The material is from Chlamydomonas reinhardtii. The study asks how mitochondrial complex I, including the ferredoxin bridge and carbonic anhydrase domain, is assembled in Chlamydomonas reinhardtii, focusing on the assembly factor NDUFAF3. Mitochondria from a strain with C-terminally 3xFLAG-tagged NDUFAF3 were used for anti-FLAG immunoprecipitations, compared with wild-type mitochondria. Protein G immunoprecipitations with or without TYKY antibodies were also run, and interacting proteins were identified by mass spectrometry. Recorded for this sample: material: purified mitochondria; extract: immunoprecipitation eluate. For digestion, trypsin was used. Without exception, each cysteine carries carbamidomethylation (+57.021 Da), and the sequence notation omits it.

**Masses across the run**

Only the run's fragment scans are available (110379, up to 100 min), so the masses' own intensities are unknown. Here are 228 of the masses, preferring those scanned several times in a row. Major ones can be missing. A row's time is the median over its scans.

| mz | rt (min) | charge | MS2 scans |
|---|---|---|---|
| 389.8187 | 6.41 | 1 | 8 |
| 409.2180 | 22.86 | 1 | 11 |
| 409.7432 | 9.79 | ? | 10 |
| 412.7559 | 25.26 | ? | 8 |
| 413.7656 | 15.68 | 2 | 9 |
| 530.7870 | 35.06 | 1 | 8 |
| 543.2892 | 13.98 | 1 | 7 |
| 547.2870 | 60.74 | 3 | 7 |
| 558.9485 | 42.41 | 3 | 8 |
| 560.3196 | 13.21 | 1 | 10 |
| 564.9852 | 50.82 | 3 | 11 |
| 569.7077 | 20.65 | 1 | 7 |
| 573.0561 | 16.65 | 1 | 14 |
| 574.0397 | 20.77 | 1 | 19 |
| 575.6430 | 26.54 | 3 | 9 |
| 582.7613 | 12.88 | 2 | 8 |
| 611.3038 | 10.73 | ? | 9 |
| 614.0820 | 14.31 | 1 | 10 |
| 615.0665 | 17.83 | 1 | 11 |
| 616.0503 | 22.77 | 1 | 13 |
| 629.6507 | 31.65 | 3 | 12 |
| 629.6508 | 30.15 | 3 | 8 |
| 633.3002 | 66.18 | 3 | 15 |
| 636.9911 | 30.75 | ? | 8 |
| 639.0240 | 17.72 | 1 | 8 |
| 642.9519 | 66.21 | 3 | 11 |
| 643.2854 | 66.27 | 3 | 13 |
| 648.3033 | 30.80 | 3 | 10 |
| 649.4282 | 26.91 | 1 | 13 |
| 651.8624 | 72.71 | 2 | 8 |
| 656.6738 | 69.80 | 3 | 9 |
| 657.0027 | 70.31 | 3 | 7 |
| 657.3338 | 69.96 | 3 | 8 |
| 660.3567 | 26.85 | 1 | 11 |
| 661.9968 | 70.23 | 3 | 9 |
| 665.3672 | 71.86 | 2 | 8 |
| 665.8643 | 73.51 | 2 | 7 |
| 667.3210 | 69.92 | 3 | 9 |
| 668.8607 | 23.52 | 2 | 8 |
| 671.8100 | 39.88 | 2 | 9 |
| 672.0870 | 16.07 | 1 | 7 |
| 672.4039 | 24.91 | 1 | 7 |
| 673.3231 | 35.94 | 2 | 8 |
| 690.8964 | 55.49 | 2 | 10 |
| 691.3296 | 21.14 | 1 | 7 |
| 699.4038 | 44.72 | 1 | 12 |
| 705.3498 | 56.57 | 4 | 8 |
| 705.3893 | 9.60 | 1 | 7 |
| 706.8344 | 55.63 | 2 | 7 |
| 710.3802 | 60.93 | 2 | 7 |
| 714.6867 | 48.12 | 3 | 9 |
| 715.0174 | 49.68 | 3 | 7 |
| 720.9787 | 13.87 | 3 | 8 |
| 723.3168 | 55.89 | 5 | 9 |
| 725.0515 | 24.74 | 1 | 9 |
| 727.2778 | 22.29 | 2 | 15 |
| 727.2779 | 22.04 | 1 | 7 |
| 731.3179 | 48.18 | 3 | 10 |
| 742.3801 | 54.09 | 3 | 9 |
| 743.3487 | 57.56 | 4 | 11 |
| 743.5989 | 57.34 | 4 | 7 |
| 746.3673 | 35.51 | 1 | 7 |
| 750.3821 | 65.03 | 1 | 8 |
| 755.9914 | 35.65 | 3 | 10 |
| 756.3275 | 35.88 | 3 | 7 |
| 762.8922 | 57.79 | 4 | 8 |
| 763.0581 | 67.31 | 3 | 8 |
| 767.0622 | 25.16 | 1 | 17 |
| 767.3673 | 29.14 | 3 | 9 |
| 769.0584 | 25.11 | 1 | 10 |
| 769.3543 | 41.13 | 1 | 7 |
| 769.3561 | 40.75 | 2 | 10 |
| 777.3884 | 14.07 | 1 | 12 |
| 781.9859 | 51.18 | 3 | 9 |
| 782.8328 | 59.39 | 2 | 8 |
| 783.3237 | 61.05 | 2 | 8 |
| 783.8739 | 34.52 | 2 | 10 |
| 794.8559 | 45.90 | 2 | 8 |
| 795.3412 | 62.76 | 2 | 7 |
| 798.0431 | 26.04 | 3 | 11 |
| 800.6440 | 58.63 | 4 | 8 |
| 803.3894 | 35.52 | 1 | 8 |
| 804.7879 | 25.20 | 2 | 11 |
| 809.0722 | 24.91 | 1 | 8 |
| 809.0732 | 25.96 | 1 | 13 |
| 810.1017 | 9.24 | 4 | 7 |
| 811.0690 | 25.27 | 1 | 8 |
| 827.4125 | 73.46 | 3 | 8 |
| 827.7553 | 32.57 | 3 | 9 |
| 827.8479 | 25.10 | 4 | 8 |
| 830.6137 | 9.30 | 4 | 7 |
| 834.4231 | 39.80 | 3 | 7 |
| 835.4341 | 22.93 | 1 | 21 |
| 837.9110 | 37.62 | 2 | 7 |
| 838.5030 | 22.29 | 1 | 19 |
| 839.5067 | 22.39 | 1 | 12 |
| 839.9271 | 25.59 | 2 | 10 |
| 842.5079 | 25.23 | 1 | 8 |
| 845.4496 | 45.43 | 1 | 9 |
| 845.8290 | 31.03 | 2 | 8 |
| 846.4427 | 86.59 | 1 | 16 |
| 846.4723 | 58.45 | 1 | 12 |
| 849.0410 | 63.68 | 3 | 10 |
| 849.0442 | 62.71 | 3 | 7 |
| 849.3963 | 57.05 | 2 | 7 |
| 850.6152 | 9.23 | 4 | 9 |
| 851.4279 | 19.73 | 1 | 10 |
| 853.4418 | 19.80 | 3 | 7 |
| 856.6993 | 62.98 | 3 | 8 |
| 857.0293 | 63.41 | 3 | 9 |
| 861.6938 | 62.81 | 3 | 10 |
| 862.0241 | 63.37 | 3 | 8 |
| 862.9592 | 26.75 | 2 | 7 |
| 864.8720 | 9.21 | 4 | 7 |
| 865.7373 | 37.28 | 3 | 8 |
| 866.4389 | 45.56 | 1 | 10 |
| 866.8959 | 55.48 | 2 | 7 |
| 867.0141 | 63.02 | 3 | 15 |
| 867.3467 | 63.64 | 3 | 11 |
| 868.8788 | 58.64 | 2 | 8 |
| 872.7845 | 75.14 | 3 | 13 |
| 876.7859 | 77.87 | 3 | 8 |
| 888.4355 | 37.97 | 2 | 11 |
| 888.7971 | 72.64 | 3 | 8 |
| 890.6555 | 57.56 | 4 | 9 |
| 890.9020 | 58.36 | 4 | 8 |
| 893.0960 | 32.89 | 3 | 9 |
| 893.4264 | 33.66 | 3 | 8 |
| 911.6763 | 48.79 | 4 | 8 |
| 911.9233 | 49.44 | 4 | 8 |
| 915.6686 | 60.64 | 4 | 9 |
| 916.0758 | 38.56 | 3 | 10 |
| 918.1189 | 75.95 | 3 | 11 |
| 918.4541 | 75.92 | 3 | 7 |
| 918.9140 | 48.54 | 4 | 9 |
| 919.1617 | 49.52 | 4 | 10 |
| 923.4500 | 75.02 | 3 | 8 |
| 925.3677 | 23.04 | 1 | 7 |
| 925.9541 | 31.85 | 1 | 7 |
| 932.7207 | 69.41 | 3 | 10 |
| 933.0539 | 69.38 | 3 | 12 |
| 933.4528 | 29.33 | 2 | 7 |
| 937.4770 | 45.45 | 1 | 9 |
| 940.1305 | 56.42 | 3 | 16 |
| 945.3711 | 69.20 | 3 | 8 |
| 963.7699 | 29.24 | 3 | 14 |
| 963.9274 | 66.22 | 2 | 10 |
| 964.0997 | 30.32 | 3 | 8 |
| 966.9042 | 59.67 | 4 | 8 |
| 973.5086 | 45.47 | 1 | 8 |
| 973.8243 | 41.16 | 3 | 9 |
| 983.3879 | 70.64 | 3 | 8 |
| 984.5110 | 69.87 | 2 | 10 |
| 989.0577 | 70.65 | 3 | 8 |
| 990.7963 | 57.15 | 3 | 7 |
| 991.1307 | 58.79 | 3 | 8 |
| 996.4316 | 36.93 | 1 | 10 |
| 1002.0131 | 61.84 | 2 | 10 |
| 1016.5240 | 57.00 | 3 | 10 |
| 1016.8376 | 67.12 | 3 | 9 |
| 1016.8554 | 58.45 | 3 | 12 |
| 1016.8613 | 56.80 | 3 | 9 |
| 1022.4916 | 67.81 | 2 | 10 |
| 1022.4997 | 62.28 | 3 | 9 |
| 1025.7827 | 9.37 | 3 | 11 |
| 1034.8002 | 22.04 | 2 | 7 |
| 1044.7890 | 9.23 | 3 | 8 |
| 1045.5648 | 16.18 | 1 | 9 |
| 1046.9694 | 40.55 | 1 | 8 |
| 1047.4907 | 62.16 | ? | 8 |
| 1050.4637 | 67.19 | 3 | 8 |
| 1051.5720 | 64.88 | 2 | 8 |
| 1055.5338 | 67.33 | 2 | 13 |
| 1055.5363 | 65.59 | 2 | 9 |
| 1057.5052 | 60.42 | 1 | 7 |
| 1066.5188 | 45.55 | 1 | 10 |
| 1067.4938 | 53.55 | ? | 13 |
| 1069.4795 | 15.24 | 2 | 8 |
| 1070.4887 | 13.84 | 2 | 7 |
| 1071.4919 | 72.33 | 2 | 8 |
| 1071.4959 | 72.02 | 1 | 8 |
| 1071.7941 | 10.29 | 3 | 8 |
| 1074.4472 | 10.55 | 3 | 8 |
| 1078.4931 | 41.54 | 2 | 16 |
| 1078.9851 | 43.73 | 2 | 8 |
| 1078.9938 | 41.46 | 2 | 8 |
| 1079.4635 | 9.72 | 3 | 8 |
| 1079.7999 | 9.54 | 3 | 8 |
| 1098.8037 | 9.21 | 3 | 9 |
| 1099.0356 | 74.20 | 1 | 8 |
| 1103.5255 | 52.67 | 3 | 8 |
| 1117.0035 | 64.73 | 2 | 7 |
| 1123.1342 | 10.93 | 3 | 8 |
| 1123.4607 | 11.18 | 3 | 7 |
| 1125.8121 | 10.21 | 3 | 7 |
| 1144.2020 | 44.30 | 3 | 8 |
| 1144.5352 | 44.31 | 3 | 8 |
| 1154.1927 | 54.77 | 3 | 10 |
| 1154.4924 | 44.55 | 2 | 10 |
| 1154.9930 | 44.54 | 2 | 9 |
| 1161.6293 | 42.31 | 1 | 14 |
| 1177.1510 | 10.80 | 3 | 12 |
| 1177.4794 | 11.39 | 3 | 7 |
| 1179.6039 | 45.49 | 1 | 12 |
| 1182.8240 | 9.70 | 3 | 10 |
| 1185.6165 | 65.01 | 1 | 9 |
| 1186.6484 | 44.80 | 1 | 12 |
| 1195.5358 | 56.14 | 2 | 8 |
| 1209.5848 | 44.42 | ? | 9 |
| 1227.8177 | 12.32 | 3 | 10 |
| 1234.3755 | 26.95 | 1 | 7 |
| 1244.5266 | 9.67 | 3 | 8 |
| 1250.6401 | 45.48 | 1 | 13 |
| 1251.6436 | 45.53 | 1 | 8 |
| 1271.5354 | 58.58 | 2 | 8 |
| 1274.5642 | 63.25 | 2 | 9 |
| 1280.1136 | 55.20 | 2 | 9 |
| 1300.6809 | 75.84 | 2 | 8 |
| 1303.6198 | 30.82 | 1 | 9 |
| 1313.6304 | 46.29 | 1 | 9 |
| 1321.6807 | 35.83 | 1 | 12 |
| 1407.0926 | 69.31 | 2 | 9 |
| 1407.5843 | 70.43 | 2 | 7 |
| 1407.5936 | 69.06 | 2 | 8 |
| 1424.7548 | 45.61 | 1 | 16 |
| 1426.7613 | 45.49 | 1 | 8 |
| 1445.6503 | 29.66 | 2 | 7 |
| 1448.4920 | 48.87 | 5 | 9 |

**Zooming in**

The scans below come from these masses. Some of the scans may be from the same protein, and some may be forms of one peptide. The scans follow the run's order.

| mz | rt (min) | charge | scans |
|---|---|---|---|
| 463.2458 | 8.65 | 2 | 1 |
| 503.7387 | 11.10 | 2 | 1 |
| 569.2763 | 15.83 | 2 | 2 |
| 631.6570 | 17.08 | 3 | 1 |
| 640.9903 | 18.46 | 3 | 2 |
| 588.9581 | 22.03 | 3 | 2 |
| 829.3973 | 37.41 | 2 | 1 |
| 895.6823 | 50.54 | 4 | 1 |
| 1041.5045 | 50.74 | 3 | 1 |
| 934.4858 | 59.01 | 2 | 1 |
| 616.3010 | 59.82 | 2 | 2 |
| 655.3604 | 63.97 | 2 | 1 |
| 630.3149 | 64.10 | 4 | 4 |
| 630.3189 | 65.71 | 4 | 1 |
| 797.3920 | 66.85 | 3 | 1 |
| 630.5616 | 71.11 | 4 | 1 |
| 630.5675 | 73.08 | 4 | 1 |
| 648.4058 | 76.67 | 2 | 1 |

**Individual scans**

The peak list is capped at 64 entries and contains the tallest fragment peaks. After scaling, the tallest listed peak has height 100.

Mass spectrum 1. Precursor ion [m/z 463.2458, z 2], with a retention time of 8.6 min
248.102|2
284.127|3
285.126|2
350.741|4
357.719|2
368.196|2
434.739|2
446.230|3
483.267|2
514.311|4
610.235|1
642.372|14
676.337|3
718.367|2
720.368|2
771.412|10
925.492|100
Interpreted peaks: 284.127 b(3) | 434.739 y(7)²⁺ | 514.311 y(4) | 642.372 y(5) | 771.412 y(6) | 925.492 precursor
Hits:
- GPEQNKPR 0.99
Source protein: WW domain-containing protein (CHLRE_09g408700v5, A0A2K3DFH5)

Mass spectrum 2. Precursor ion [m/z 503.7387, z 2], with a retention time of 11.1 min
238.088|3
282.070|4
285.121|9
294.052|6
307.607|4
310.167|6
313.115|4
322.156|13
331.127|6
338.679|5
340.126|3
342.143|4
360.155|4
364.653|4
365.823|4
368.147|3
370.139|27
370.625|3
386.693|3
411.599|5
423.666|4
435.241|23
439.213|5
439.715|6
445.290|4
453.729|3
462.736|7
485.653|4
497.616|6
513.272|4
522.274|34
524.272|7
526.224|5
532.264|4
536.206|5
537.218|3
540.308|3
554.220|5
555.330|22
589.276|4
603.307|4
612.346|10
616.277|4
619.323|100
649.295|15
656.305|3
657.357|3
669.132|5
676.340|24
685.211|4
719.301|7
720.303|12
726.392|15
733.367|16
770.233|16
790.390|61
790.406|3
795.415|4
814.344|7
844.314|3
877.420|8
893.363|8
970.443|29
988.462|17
Interpreted peaks: 310.167 y(5)²⁺ | 313.115 b(4)-H2O | 322.156 y(2) | 331.127 b(4) | 338.679 y(6)²⁺ | 370.139 b(5)-H2O | 386.693 y(8)-H2O²⁺ | 435.241 y(3) | 439.213 y(9)²⁺ | 439.715 y(9)²⁺+i | 522.274 y(4) | 554.220 b(7)-H2O | 555.330 y(5)-CH4SO | 612.346 y(6)-CH4SO | 619.323 y(5) | 676.340 y(6) | 726.392 y(8)-CH4SO | 733.367 y(7) | 790.390 y(8) | 814.344 b(9)-H2O | 877.420 y(9)
Hits:
- ESGGGPSLM(ox)R 0.99
Source protein: WW domain-containing protein (CHLRE_09g408700v5, A0A2K3DFH5)

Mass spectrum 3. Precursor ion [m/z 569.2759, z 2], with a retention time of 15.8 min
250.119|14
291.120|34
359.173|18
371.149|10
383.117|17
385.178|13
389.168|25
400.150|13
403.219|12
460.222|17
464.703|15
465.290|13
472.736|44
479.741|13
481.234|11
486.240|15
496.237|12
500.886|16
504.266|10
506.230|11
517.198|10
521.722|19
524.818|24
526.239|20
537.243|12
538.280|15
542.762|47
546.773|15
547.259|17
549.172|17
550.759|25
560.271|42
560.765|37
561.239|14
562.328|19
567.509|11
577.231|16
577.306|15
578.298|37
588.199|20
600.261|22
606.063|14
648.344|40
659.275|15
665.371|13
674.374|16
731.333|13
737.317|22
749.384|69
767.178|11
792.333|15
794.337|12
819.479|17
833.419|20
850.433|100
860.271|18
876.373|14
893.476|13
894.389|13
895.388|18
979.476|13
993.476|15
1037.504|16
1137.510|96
Interpreted peaks: 389.168 b(4) | 481.234 y(9)-H2O²⁺ | 560.271 precursor-H2O²⁺ | 560.765 precursor-NH3²⁺ | 577.306 y(5) | 648.344 y(6) | 749.384 y(7) | 850.433 y(8) | 876.373 b(9)-H2O | 894.389 b(9) | 979.476 y(9)
Hits:
- TGETTAFGEPK 0.99
Source protein: WW domain-containing protein (CHLRE_09g408700v5, A0A2K3DFH5)

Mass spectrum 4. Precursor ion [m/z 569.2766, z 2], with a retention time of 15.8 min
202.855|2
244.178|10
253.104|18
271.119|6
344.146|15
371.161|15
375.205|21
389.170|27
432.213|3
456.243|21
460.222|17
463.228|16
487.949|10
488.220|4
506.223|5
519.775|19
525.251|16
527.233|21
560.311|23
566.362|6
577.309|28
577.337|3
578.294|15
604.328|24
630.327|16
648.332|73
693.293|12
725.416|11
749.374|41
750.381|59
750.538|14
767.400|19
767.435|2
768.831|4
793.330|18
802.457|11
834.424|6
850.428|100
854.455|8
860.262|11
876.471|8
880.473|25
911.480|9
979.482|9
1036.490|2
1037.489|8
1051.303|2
Same precursor as scan 3 and at about the same time. Recurring here: scan 3's b(4), y(5), y(6), y(7), y(8) and y(9).
Interpreted peaks: 371.161 b(4)-H2O | 389.170 b(4) | 577.309 y(5) | 630.327 y(6)-H2O | 648.332 y(6) | 749.374 y(7) | 850.428 y(8) | 979.482 y(9) | 1036.490 y(10)
Hits:
- TGETTAFGEPK 0.99
Source protein: WW domain-containing protein (CHLRE_09g408700v5, A0A2K3DFH5)

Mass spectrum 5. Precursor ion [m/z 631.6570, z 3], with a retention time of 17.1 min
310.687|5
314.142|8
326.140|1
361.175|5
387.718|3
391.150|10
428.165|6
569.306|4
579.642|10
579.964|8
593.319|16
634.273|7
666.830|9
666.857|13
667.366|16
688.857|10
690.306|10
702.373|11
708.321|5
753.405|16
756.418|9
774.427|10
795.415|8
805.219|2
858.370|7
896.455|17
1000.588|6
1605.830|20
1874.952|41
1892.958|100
Interpreted peaks: 387.718 y(7)²⁺ | 593.319 y(11)²⁺ | 666.857 y(12)²⁺ | 690.306 b(7)-H2O | 702.373 y(13)²⁺ | 708.321 b(7) | 774.427 y(7) | 896.455 y(17)²⁺ | 1605.830 y(15) | 1892.958 precursor
Hits:
- TGETTAFGEPKPGPYGRK 0.90
Source protein: WW domain-containing protein (CHLRE_09g408700v5, A0A2K3DFH5)

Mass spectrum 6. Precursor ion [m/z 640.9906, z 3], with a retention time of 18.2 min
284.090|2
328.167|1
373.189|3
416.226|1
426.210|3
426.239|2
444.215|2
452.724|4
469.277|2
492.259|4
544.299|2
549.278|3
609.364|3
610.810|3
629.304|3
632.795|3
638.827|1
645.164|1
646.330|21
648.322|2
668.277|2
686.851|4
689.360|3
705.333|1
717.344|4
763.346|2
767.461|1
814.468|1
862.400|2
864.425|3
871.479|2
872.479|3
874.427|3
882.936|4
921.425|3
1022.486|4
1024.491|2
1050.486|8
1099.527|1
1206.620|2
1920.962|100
Interpreted peaks: 416.226 a(4) | 426.210 b(4)-H2O | 444.215 b(4) | 492.259 y(4) | 549.278 y(5) | 629.304 y(6)-NH3 | 646.330 y(6) | 686.851 b(13)²⁺ | 689.360 a(7) | 717.344 b(7) | 864.425 b(8) | 871.479 y(8) | 874.427 y(17)-NH3²⁺ | 882.936 y(17)²⁺ | 921.425 b(9) | 1022.486 a(10) | 1050.486 b(10) | 1920.962 precursor
Hits:
- RTGETTAFGEPKPGPYGR 0.99
Source protein: WW domain-containing protein (CHLRE_09g408700v5, A0A2K3DFH5)

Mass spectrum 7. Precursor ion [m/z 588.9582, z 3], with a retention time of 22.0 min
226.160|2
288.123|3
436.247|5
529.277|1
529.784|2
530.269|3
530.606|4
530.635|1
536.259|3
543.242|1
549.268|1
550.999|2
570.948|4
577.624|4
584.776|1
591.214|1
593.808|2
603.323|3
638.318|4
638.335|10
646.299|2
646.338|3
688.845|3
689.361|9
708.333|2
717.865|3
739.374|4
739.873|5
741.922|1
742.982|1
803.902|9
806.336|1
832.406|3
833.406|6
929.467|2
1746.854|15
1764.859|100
Relative to scan 5, this peptide measures about 128.10 Da lighter. The peaks in common include that scan's b(7). Shifted by that mass, divided by the ion's charge: that scan's y(7) to 646.338 (y(6) here), y(11)²⁺ to 529.277 (y(10)²⁺ here), y(13)²⁺ to 638.335 (y(12)²⁺ here), y(17)²⁺ to 832.406 (y(16)²⁺ here).
Interpreted peaks: 288.123 b(3) | 436.247 y(8)²⁺ | 529.277 y(10)²⁺ | 543.242 b(6)-H2O | 549.268 y(5) | 593.808 y(11)-H2O²⁺ | 638.335 y(12)²⁺ | 646.338 y(6) | 688.845 y(13)²⁺ | 708.333 b(7) | 739.374 y(14)²⁺ | 739.873 y(14)²⁺+i | 803.902 y(15)²⁺ | 832.406 y(16)²⁺ | 1764.859 precursor
Hits:
- TGETTAFGEPKPGPYGR 0.99
Source protein: WW domain-containing protein (CHLRE_09g408700v5, A0A2K3DFH5)

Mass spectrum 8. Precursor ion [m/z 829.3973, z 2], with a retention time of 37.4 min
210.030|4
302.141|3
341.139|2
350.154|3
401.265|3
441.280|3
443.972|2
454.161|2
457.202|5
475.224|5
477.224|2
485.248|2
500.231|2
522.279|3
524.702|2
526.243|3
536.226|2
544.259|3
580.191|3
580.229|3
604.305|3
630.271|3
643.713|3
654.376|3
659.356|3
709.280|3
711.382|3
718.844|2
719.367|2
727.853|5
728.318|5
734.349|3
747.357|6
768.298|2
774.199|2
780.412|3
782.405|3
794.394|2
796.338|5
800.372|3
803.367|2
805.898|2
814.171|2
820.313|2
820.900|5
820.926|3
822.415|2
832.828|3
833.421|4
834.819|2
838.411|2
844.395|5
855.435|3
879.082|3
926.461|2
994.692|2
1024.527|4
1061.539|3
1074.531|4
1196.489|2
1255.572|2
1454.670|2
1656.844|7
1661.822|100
Interpreted peaks: 441.280 b(4) | 718.844 b(13)-H2O²⁺ | 727.853 b(13)²⁺ | 747.357 y(7) | 782.405 b(7) | 1024.527 b(9)
Hits:
- KAQLDPEELEEATGQ 0.50
Source protein: WW domain-containing protein (CHLRE_09g408700v5, A0A2K3DFH5), if the peptide is right

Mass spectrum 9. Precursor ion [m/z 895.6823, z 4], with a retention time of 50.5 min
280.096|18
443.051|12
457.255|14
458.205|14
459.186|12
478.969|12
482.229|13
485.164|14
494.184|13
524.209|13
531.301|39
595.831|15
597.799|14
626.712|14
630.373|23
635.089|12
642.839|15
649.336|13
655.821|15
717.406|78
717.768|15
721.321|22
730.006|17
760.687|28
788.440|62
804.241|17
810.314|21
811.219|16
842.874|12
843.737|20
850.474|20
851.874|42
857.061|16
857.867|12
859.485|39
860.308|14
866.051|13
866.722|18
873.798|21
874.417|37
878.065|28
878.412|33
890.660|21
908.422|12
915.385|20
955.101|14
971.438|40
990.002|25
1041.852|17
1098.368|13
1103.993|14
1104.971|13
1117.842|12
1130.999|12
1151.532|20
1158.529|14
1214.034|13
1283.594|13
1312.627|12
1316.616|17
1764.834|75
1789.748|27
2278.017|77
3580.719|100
Interpreted peaks: 457.255 y(3)-NH3 | 458.205 b(5) | 531.301 y(4) | 630.373 y(5) | 642.839 y(13)-H2O²⁺ | 655.821 b(14)²⁺ | 717.406 y(6) | 788.440 y(7) | 859.485 y(8) | 874.417 b(19)-NH3²⁺ | 908.422 y(18)²⁺ | 915.385 b(10) | 1103.993 b(23)²⁺ | 1130.999 b(24)-NH3²⁺ | 1316.616 b(28)-H2O²⁺ | 1764.834 b(19) | 2278.017 b(24)
Hits:
- SQGANPSGSEPGKLPAASQPDDDAPSTSAAASVGWLR 0.90
Source protein: WW domain-containing protein (CHLRE_09g408700v5, A0A2K3DFH5)

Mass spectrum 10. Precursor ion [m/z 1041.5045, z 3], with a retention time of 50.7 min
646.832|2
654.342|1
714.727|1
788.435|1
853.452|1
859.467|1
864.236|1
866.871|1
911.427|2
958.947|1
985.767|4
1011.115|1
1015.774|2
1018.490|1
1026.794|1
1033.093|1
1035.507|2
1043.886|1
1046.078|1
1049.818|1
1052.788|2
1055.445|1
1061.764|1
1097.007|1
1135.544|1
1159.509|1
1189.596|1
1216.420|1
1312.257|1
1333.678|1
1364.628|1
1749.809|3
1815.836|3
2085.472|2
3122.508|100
Interpreted peaks: 654.342 b(14)²⁺ | 788.435 y(7) | 853.452 b(9) | 859.467 y(8) | 866.871 b(18)-NH3²⁺ | 1035.507 precursor-H2O³⁺ | 1097.007 b(23)²⁺ | 1135.544 y(23)²⁺ | 1159.509 b(25)-NH3²⁺ | 1749.809 b(18) | 1815.836 y(18) | 3122.508 precursor
Hits:
- PSGSEPGKLPAASQPDDDAPSTSAAASVGWLR 0.60
Source protein: WW domain-containing protein (CHLRE_09g408700v5, A0A2K3DFH5), if the peptide is right

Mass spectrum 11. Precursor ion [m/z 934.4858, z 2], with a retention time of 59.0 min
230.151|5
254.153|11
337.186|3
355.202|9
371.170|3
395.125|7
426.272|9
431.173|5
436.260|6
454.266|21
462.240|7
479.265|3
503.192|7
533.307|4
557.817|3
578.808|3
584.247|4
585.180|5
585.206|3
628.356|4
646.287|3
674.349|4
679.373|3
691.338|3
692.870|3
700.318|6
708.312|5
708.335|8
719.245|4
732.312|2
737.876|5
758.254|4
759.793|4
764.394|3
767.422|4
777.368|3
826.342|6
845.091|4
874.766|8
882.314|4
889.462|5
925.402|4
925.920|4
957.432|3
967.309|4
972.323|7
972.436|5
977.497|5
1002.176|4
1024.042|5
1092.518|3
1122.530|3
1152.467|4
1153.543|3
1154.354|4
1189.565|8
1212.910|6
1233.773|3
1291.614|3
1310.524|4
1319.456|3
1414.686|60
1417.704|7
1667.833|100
Interpreted peaks: 337.186 b(4)-H2O | 355.202 b(4) | 426.272 a(5) | 436.260 b(5)-H2O | 454.266 b(5) | 479.265 internal PGVPQ | 533.307 b(6)-H2O | 679.373 b(7) | 777.368 y(14)-NH3²⁺ | 977.497 y(8) | 1092.518 y(9) | 1189.565 y(10) | 1414.686 y(12) | 1667.833 y(15)
Hits:
- TVPGVPQPDTWTEVVDK 0.90
Source protein: WW domain-containing protein (CHLRE_09g408700v5, A0A2K3DFH5)

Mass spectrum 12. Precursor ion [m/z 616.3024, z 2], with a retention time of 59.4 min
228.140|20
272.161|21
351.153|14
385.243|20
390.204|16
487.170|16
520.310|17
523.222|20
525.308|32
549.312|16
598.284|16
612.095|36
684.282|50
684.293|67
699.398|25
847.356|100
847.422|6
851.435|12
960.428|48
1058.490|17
Interpreted peaks: 272.161 b(3) | 385.243 b(4) | 684.293 y(4) | 847.356 y(5)
Hits:
- TGLLYYWCR 0.90
Source protein: WW domain-containing protein (CHLRE_09g408700v5, A0A2K3DFH5)

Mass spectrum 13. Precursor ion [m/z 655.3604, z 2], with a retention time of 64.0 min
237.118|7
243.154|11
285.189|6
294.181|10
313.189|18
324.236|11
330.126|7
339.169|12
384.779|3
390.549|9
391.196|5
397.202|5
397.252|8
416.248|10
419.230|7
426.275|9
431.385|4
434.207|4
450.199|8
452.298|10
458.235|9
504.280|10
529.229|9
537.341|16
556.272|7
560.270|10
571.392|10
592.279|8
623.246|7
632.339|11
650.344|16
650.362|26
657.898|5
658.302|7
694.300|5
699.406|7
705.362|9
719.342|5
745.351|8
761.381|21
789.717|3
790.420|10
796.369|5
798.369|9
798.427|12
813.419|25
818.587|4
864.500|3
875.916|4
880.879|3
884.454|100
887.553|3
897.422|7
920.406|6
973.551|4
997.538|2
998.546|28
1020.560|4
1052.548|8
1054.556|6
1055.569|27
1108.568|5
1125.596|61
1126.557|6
Interpreted peaks: 294.181 y(2) | 313.189 b(4) | 426.275 b(5) | 504.280 y(4)-NH3 | 632.339 y(5)-H2O | 650.344 y(5) | 813.419 y(6) | 884.454 y(7) | 997.538 y(8) | 998.546 b(10)-H2O | 1054.556 y(9) | 1108.568 y(10)-NH3 | 1125.596 y(10)
Hits:
- ALAGIAYENIFK 0.99
Source protein: WW domain-containing protein (CHLRE_09g408700v5, A0A2K3DFH5)

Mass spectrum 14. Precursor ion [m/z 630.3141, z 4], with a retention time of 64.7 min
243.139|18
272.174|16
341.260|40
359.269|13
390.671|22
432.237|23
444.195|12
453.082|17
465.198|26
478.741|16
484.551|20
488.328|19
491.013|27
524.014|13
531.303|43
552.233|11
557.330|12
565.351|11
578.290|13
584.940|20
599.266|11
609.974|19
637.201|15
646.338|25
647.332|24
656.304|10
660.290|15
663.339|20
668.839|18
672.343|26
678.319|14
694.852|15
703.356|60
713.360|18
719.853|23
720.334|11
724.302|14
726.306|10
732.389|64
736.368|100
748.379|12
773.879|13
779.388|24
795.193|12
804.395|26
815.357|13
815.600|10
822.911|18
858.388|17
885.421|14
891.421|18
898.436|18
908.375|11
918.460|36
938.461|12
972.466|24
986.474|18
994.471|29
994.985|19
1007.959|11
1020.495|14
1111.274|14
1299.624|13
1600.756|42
Interpreted peaks: 341.260 b(3) | 432.237 y(3) | 488.328 b(4) | 531.303 y(4) | 646.338 y(5) | 663.339 y(12)-NH3²⁺ | 703.356 y(6) | 732.389 b(6) | 736.368 y(13)²⁺ | 773.879 b(12)²⁺ | 804.395 y(7) | 885.421 y(15)-NH3²⁺ | 918.460 b(7) | 994.471 b(17)²⁺ | 1600.756 y(14)
Hits:
- KLVFDEWEEVRDPATGDVAWR 0.99
Source protein: WW domain-containing protein (CHLRE_09g408700v5, A0A2K3DFH5)

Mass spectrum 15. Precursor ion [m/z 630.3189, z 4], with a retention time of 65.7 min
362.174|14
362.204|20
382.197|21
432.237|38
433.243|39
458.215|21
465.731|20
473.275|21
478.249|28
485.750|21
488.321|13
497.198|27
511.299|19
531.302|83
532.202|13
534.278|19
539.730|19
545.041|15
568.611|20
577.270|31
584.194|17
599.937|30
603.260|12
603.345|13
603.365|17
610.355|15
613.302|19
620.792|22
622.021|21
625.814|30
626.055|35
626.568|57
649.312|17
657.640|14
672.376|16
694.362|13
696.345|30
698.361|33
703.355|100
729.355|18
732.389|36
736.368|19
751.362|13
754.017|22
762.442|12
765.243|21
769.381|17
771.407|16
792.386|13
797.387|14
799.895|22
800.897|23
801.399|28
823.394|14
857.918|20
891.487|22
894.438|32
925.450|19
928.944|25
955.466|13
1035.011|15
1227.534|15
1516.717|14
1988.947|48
The same precursor as scan 14. Recurring here: that scan's b(4), b(6), y(3), y(4), y(6) and y(13)²⁺.
Interpreted peaks: 362.174 internal VFD | 432.237 y(3) | 488.321 b(4) | 531.302 y(4) | 603.345 b(5) | 613.302 y(11)-H2O²⁺ | 625.814 precursor-H2O⁴⁺ | 626.055 precursor-NH3⁴⁺ | 696.345 b(18)³⁺ | 703.355 y(6) | 732.389 b(6) | 736.368 y(13)²⁺ | 792.386 y(14)-NH3²⁺ | 797.387 y(20)³⁺ | 800.897 y(14)²⁺ | 801.399 y(14)²⁺+i | 857.918 b(14)²⁺ | 955.466 y(9)-NH3 | 1035.011 b(18)-H2O²⁺
Hits:
- KLVFDEWEEVRDPATGDVAWR 0.99
Source protein: WW domain-containing protein (CHLRE_09g408700v5, A0A2K3DFH5)

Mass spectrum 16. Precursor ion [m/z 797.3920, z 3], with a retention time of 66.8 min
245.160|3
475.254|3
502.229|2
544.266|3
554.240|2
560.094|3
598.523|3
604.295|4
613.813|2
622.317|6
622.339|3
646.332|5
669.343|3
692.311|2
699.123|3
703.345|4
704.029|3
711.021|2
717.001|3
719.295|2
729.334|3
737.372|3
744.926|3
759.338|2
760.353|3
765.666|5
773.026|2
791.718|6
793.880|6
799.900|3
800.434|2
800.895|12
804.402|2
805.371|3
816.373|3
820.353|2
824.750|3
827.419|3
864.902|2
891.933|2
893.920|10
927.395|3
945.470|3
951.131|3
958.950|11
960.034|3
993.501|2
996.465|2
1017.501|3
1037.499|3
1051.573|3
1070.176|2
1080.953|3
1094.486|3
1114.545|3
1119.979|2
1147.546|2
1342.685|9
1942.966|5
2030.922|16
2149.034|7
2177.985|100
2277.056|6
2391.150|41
Relative to scan 14, the neutral mass is about 128.07 Da lighter. Shared peaks include scan 14's y(5), y(6) and y(7).
Interpreted peaks: 475.254 b(4) | 544.266 y(10)²⁺ | 604.295 b(5) | 622.317 y(11)²⁺ | 646.332 y(5) | 703.345 y(6) | 791.718 precursor-NH3³⁺ | 793.880 b(13)²⁺ | 800.895 y(14)²⁺ | 804.402 y(7) | 893.920 y(15)²⁺ | 1147.546 b(9) | 1342.685 y(12) | 2030.922 y(17) | 2177.985 y(18) | 2277.056 y(19)
Hits:
- LVFDEWEEVRDPATGDVAWR 0.99
Source protein: WW domain-containing protein (CHLRE_09g408700v5, A0A2K3DFH5)

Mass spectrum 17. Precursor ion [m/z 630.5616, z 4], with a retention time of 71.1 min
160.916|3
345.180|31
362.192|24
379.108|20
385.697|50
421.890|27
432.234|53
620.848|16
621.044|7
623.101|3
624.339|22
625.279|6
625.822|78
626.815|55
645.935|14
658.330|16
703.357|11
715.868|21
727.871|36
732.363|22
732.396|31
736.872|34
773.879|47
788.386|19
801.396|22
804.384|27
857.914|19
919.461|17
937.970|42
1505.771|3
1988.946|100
Interpreted peaks: no ion series assigned
Hits: none found

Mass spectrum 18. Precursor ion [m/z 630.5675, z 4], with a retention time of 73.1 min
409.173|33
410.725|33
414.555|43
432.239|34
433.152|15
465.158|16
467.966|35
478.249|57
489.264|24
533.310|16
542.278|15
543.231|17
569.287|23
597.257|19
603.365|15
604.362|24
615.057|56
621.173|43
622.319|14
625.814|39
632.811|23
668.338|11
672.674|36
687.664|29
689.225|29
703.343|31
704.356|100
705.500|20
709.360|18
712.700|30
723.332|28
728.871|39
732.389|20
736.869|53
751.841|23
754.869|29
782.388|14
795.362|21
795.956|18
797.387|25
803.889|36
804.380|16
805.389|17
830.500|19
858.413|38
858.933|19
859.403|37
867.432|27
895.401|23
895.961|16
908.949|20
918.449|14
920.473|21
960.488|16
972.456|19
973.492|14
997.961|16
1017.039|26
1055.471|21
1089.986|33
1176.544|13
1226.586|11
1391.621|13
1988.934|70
Interpreted peaks: 432.239 y(3) | 622.319 y(11)²⁺ | 625.814 precursor-H2O⁴⁺ | 703.343 y(6) | 732.389 b(6) | 797.387 y(20)³⁺ | 858.413 y(8)-NH3 | 1176.544 b(9) | 1226.586 y(11)-NH3
Hits:
- KLVFDEWEEVRDPATGDVAWR isolated at M+1 0.35
- KLVFDEWEEVR(cit)DPATGDVAWR 0.05
Deamidation and a 13C precursor both add about 1 Da.
Source protein: WW domain-containing protein (CHLRE_09g408700v5, A0A2K3DFH5), if the peptide is right

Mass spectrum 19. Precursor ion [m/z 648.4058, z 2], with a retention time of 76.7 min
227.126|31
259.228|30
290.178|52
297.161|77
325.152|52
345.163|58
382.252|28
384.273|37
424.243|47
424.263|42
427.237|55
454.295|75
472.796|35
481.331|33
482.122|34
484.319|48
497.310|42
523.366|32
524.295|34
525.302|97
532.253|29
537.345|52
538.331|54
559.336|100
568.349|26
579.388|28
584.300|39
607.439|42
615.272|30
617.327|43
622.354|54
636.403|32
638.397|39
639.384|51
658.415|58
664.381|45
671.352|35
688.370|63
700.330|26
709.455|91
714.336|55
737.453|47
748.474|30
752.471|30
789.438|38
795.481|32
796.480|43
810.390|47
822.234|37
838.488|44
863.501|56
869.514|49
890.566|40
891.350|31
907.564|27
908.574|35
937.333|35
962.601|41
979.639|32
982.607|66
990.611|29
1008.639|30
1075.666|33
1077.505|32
Interpreted peaks: 497.310 a(5) | 525.302 b(5) | 559.336 y(6) | 638.397 b(6) | 639.384 precursor-H2O²⁺ | 658.415 y(7) | 737.453 b(7) | 907.564 b(9) | 982.607 y(10) | 1075.666 b(11)-H2O
Hits:
- LVTNPLVLGVSAL 0.55
Source protein: WW domain-containing protein (CHLRE_09g408700v5, A0A2K3DFH5), if the peptide is right

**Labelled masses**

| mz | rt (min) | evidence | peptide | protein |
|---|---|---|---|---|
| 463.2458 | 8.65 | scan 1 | GPEQNKPR | WW domain-containing protein (A0A2K3DFH5) |
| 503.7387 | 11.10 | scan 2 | ESGGGPSLM(ox)R | WW domain-containing protein (A0A2K3DFH5) |
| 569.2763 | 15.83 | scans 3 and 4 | TGETTAFGEPK | WW domain-containing protein (A0A2K3DFH5) |
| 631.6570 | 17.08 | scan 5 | TGETTAFGEPKPGPYGRK | WW domain-containing protein (A0A2K3DFH5) |
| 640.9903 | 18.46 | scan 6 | RTGETTAFGEPKPGPYGR | WW domain-containing protein (A0A2K3DFH5) |
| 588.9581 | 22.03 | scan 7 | TGETTAFGEPKPGPYGR | WW domain-containing protein (A0A2K3DFH5) |
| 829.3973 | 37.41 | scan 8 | KAQLDPEELEEATGQ (uncertain) | WW domain-containing protein (A0A2K3DFH5), if the peptide is right |
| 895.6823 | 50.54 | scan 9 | SQGANPSGSEPGKLPAASQPDDDAPSTSAAASVGWLR | WW domain-containing protein (A0A2K3DFH5) |
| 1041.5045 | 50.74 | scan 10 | PSGSEPGKLPAASQPDDDAPSTSAAASVGWLR (uncertain) | WW domain-containing protein (A0A2K3DFH5), if the peptide is right |
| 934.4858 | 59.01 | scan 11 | TVPGVPQPDTWTEVVDK | WW domain-containing protein (A0A2K3DFH5) |
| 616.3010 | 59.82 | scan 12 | TGLLYYWCR | WW domain-containing protein (A0A2K3DFH5) |
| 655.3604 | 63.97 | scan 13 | ALAGIAYENIFK | WW domain-containing protein (A0A2K3DFH5) |
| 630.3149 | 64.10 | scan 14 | KLVFDEWEEVRDPATGDVAWR | WW domain-containing protein (A0A2K3DFH5) |
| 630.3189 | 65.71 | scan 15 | KLVFDEWEEVRDPATGDVAWR | WW domain-containing protein (A0A2K3DFH5) |
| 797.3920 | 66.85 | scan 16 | LVFDEWEEVRDPATGDVAWR | WW domain-containing protein (A0A2K3DFH5) |
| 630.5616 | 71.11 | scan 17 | unknown | - |
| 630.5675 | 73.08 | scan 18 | KLVFDEWEEVRDPATGDVAWR isolated at M+1 (only a guess) | WW domain-containing protein (A0A2K3DFH5), if the peptide is right |
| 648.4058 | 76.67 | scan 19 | LVTNPLVLGVSAL (uncertain) | WW domain-containing protein (A0A2K3DFH5), if the peptide is right |

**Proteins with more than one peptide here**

- Scans 1, 2, 3, 4, 5, 6, 7, 9, 11, 12, 13, 14, 15 and 16: 12 peptides of WW domain-containing protein (CHLRE_09g408700v5, A0A2K3DFH5). These scans cover residues 28-93, 101-117, 119-146, 180-189 and 203-214 of its 214 residues. Scans 8, 10, 18 and 19 may belong here too.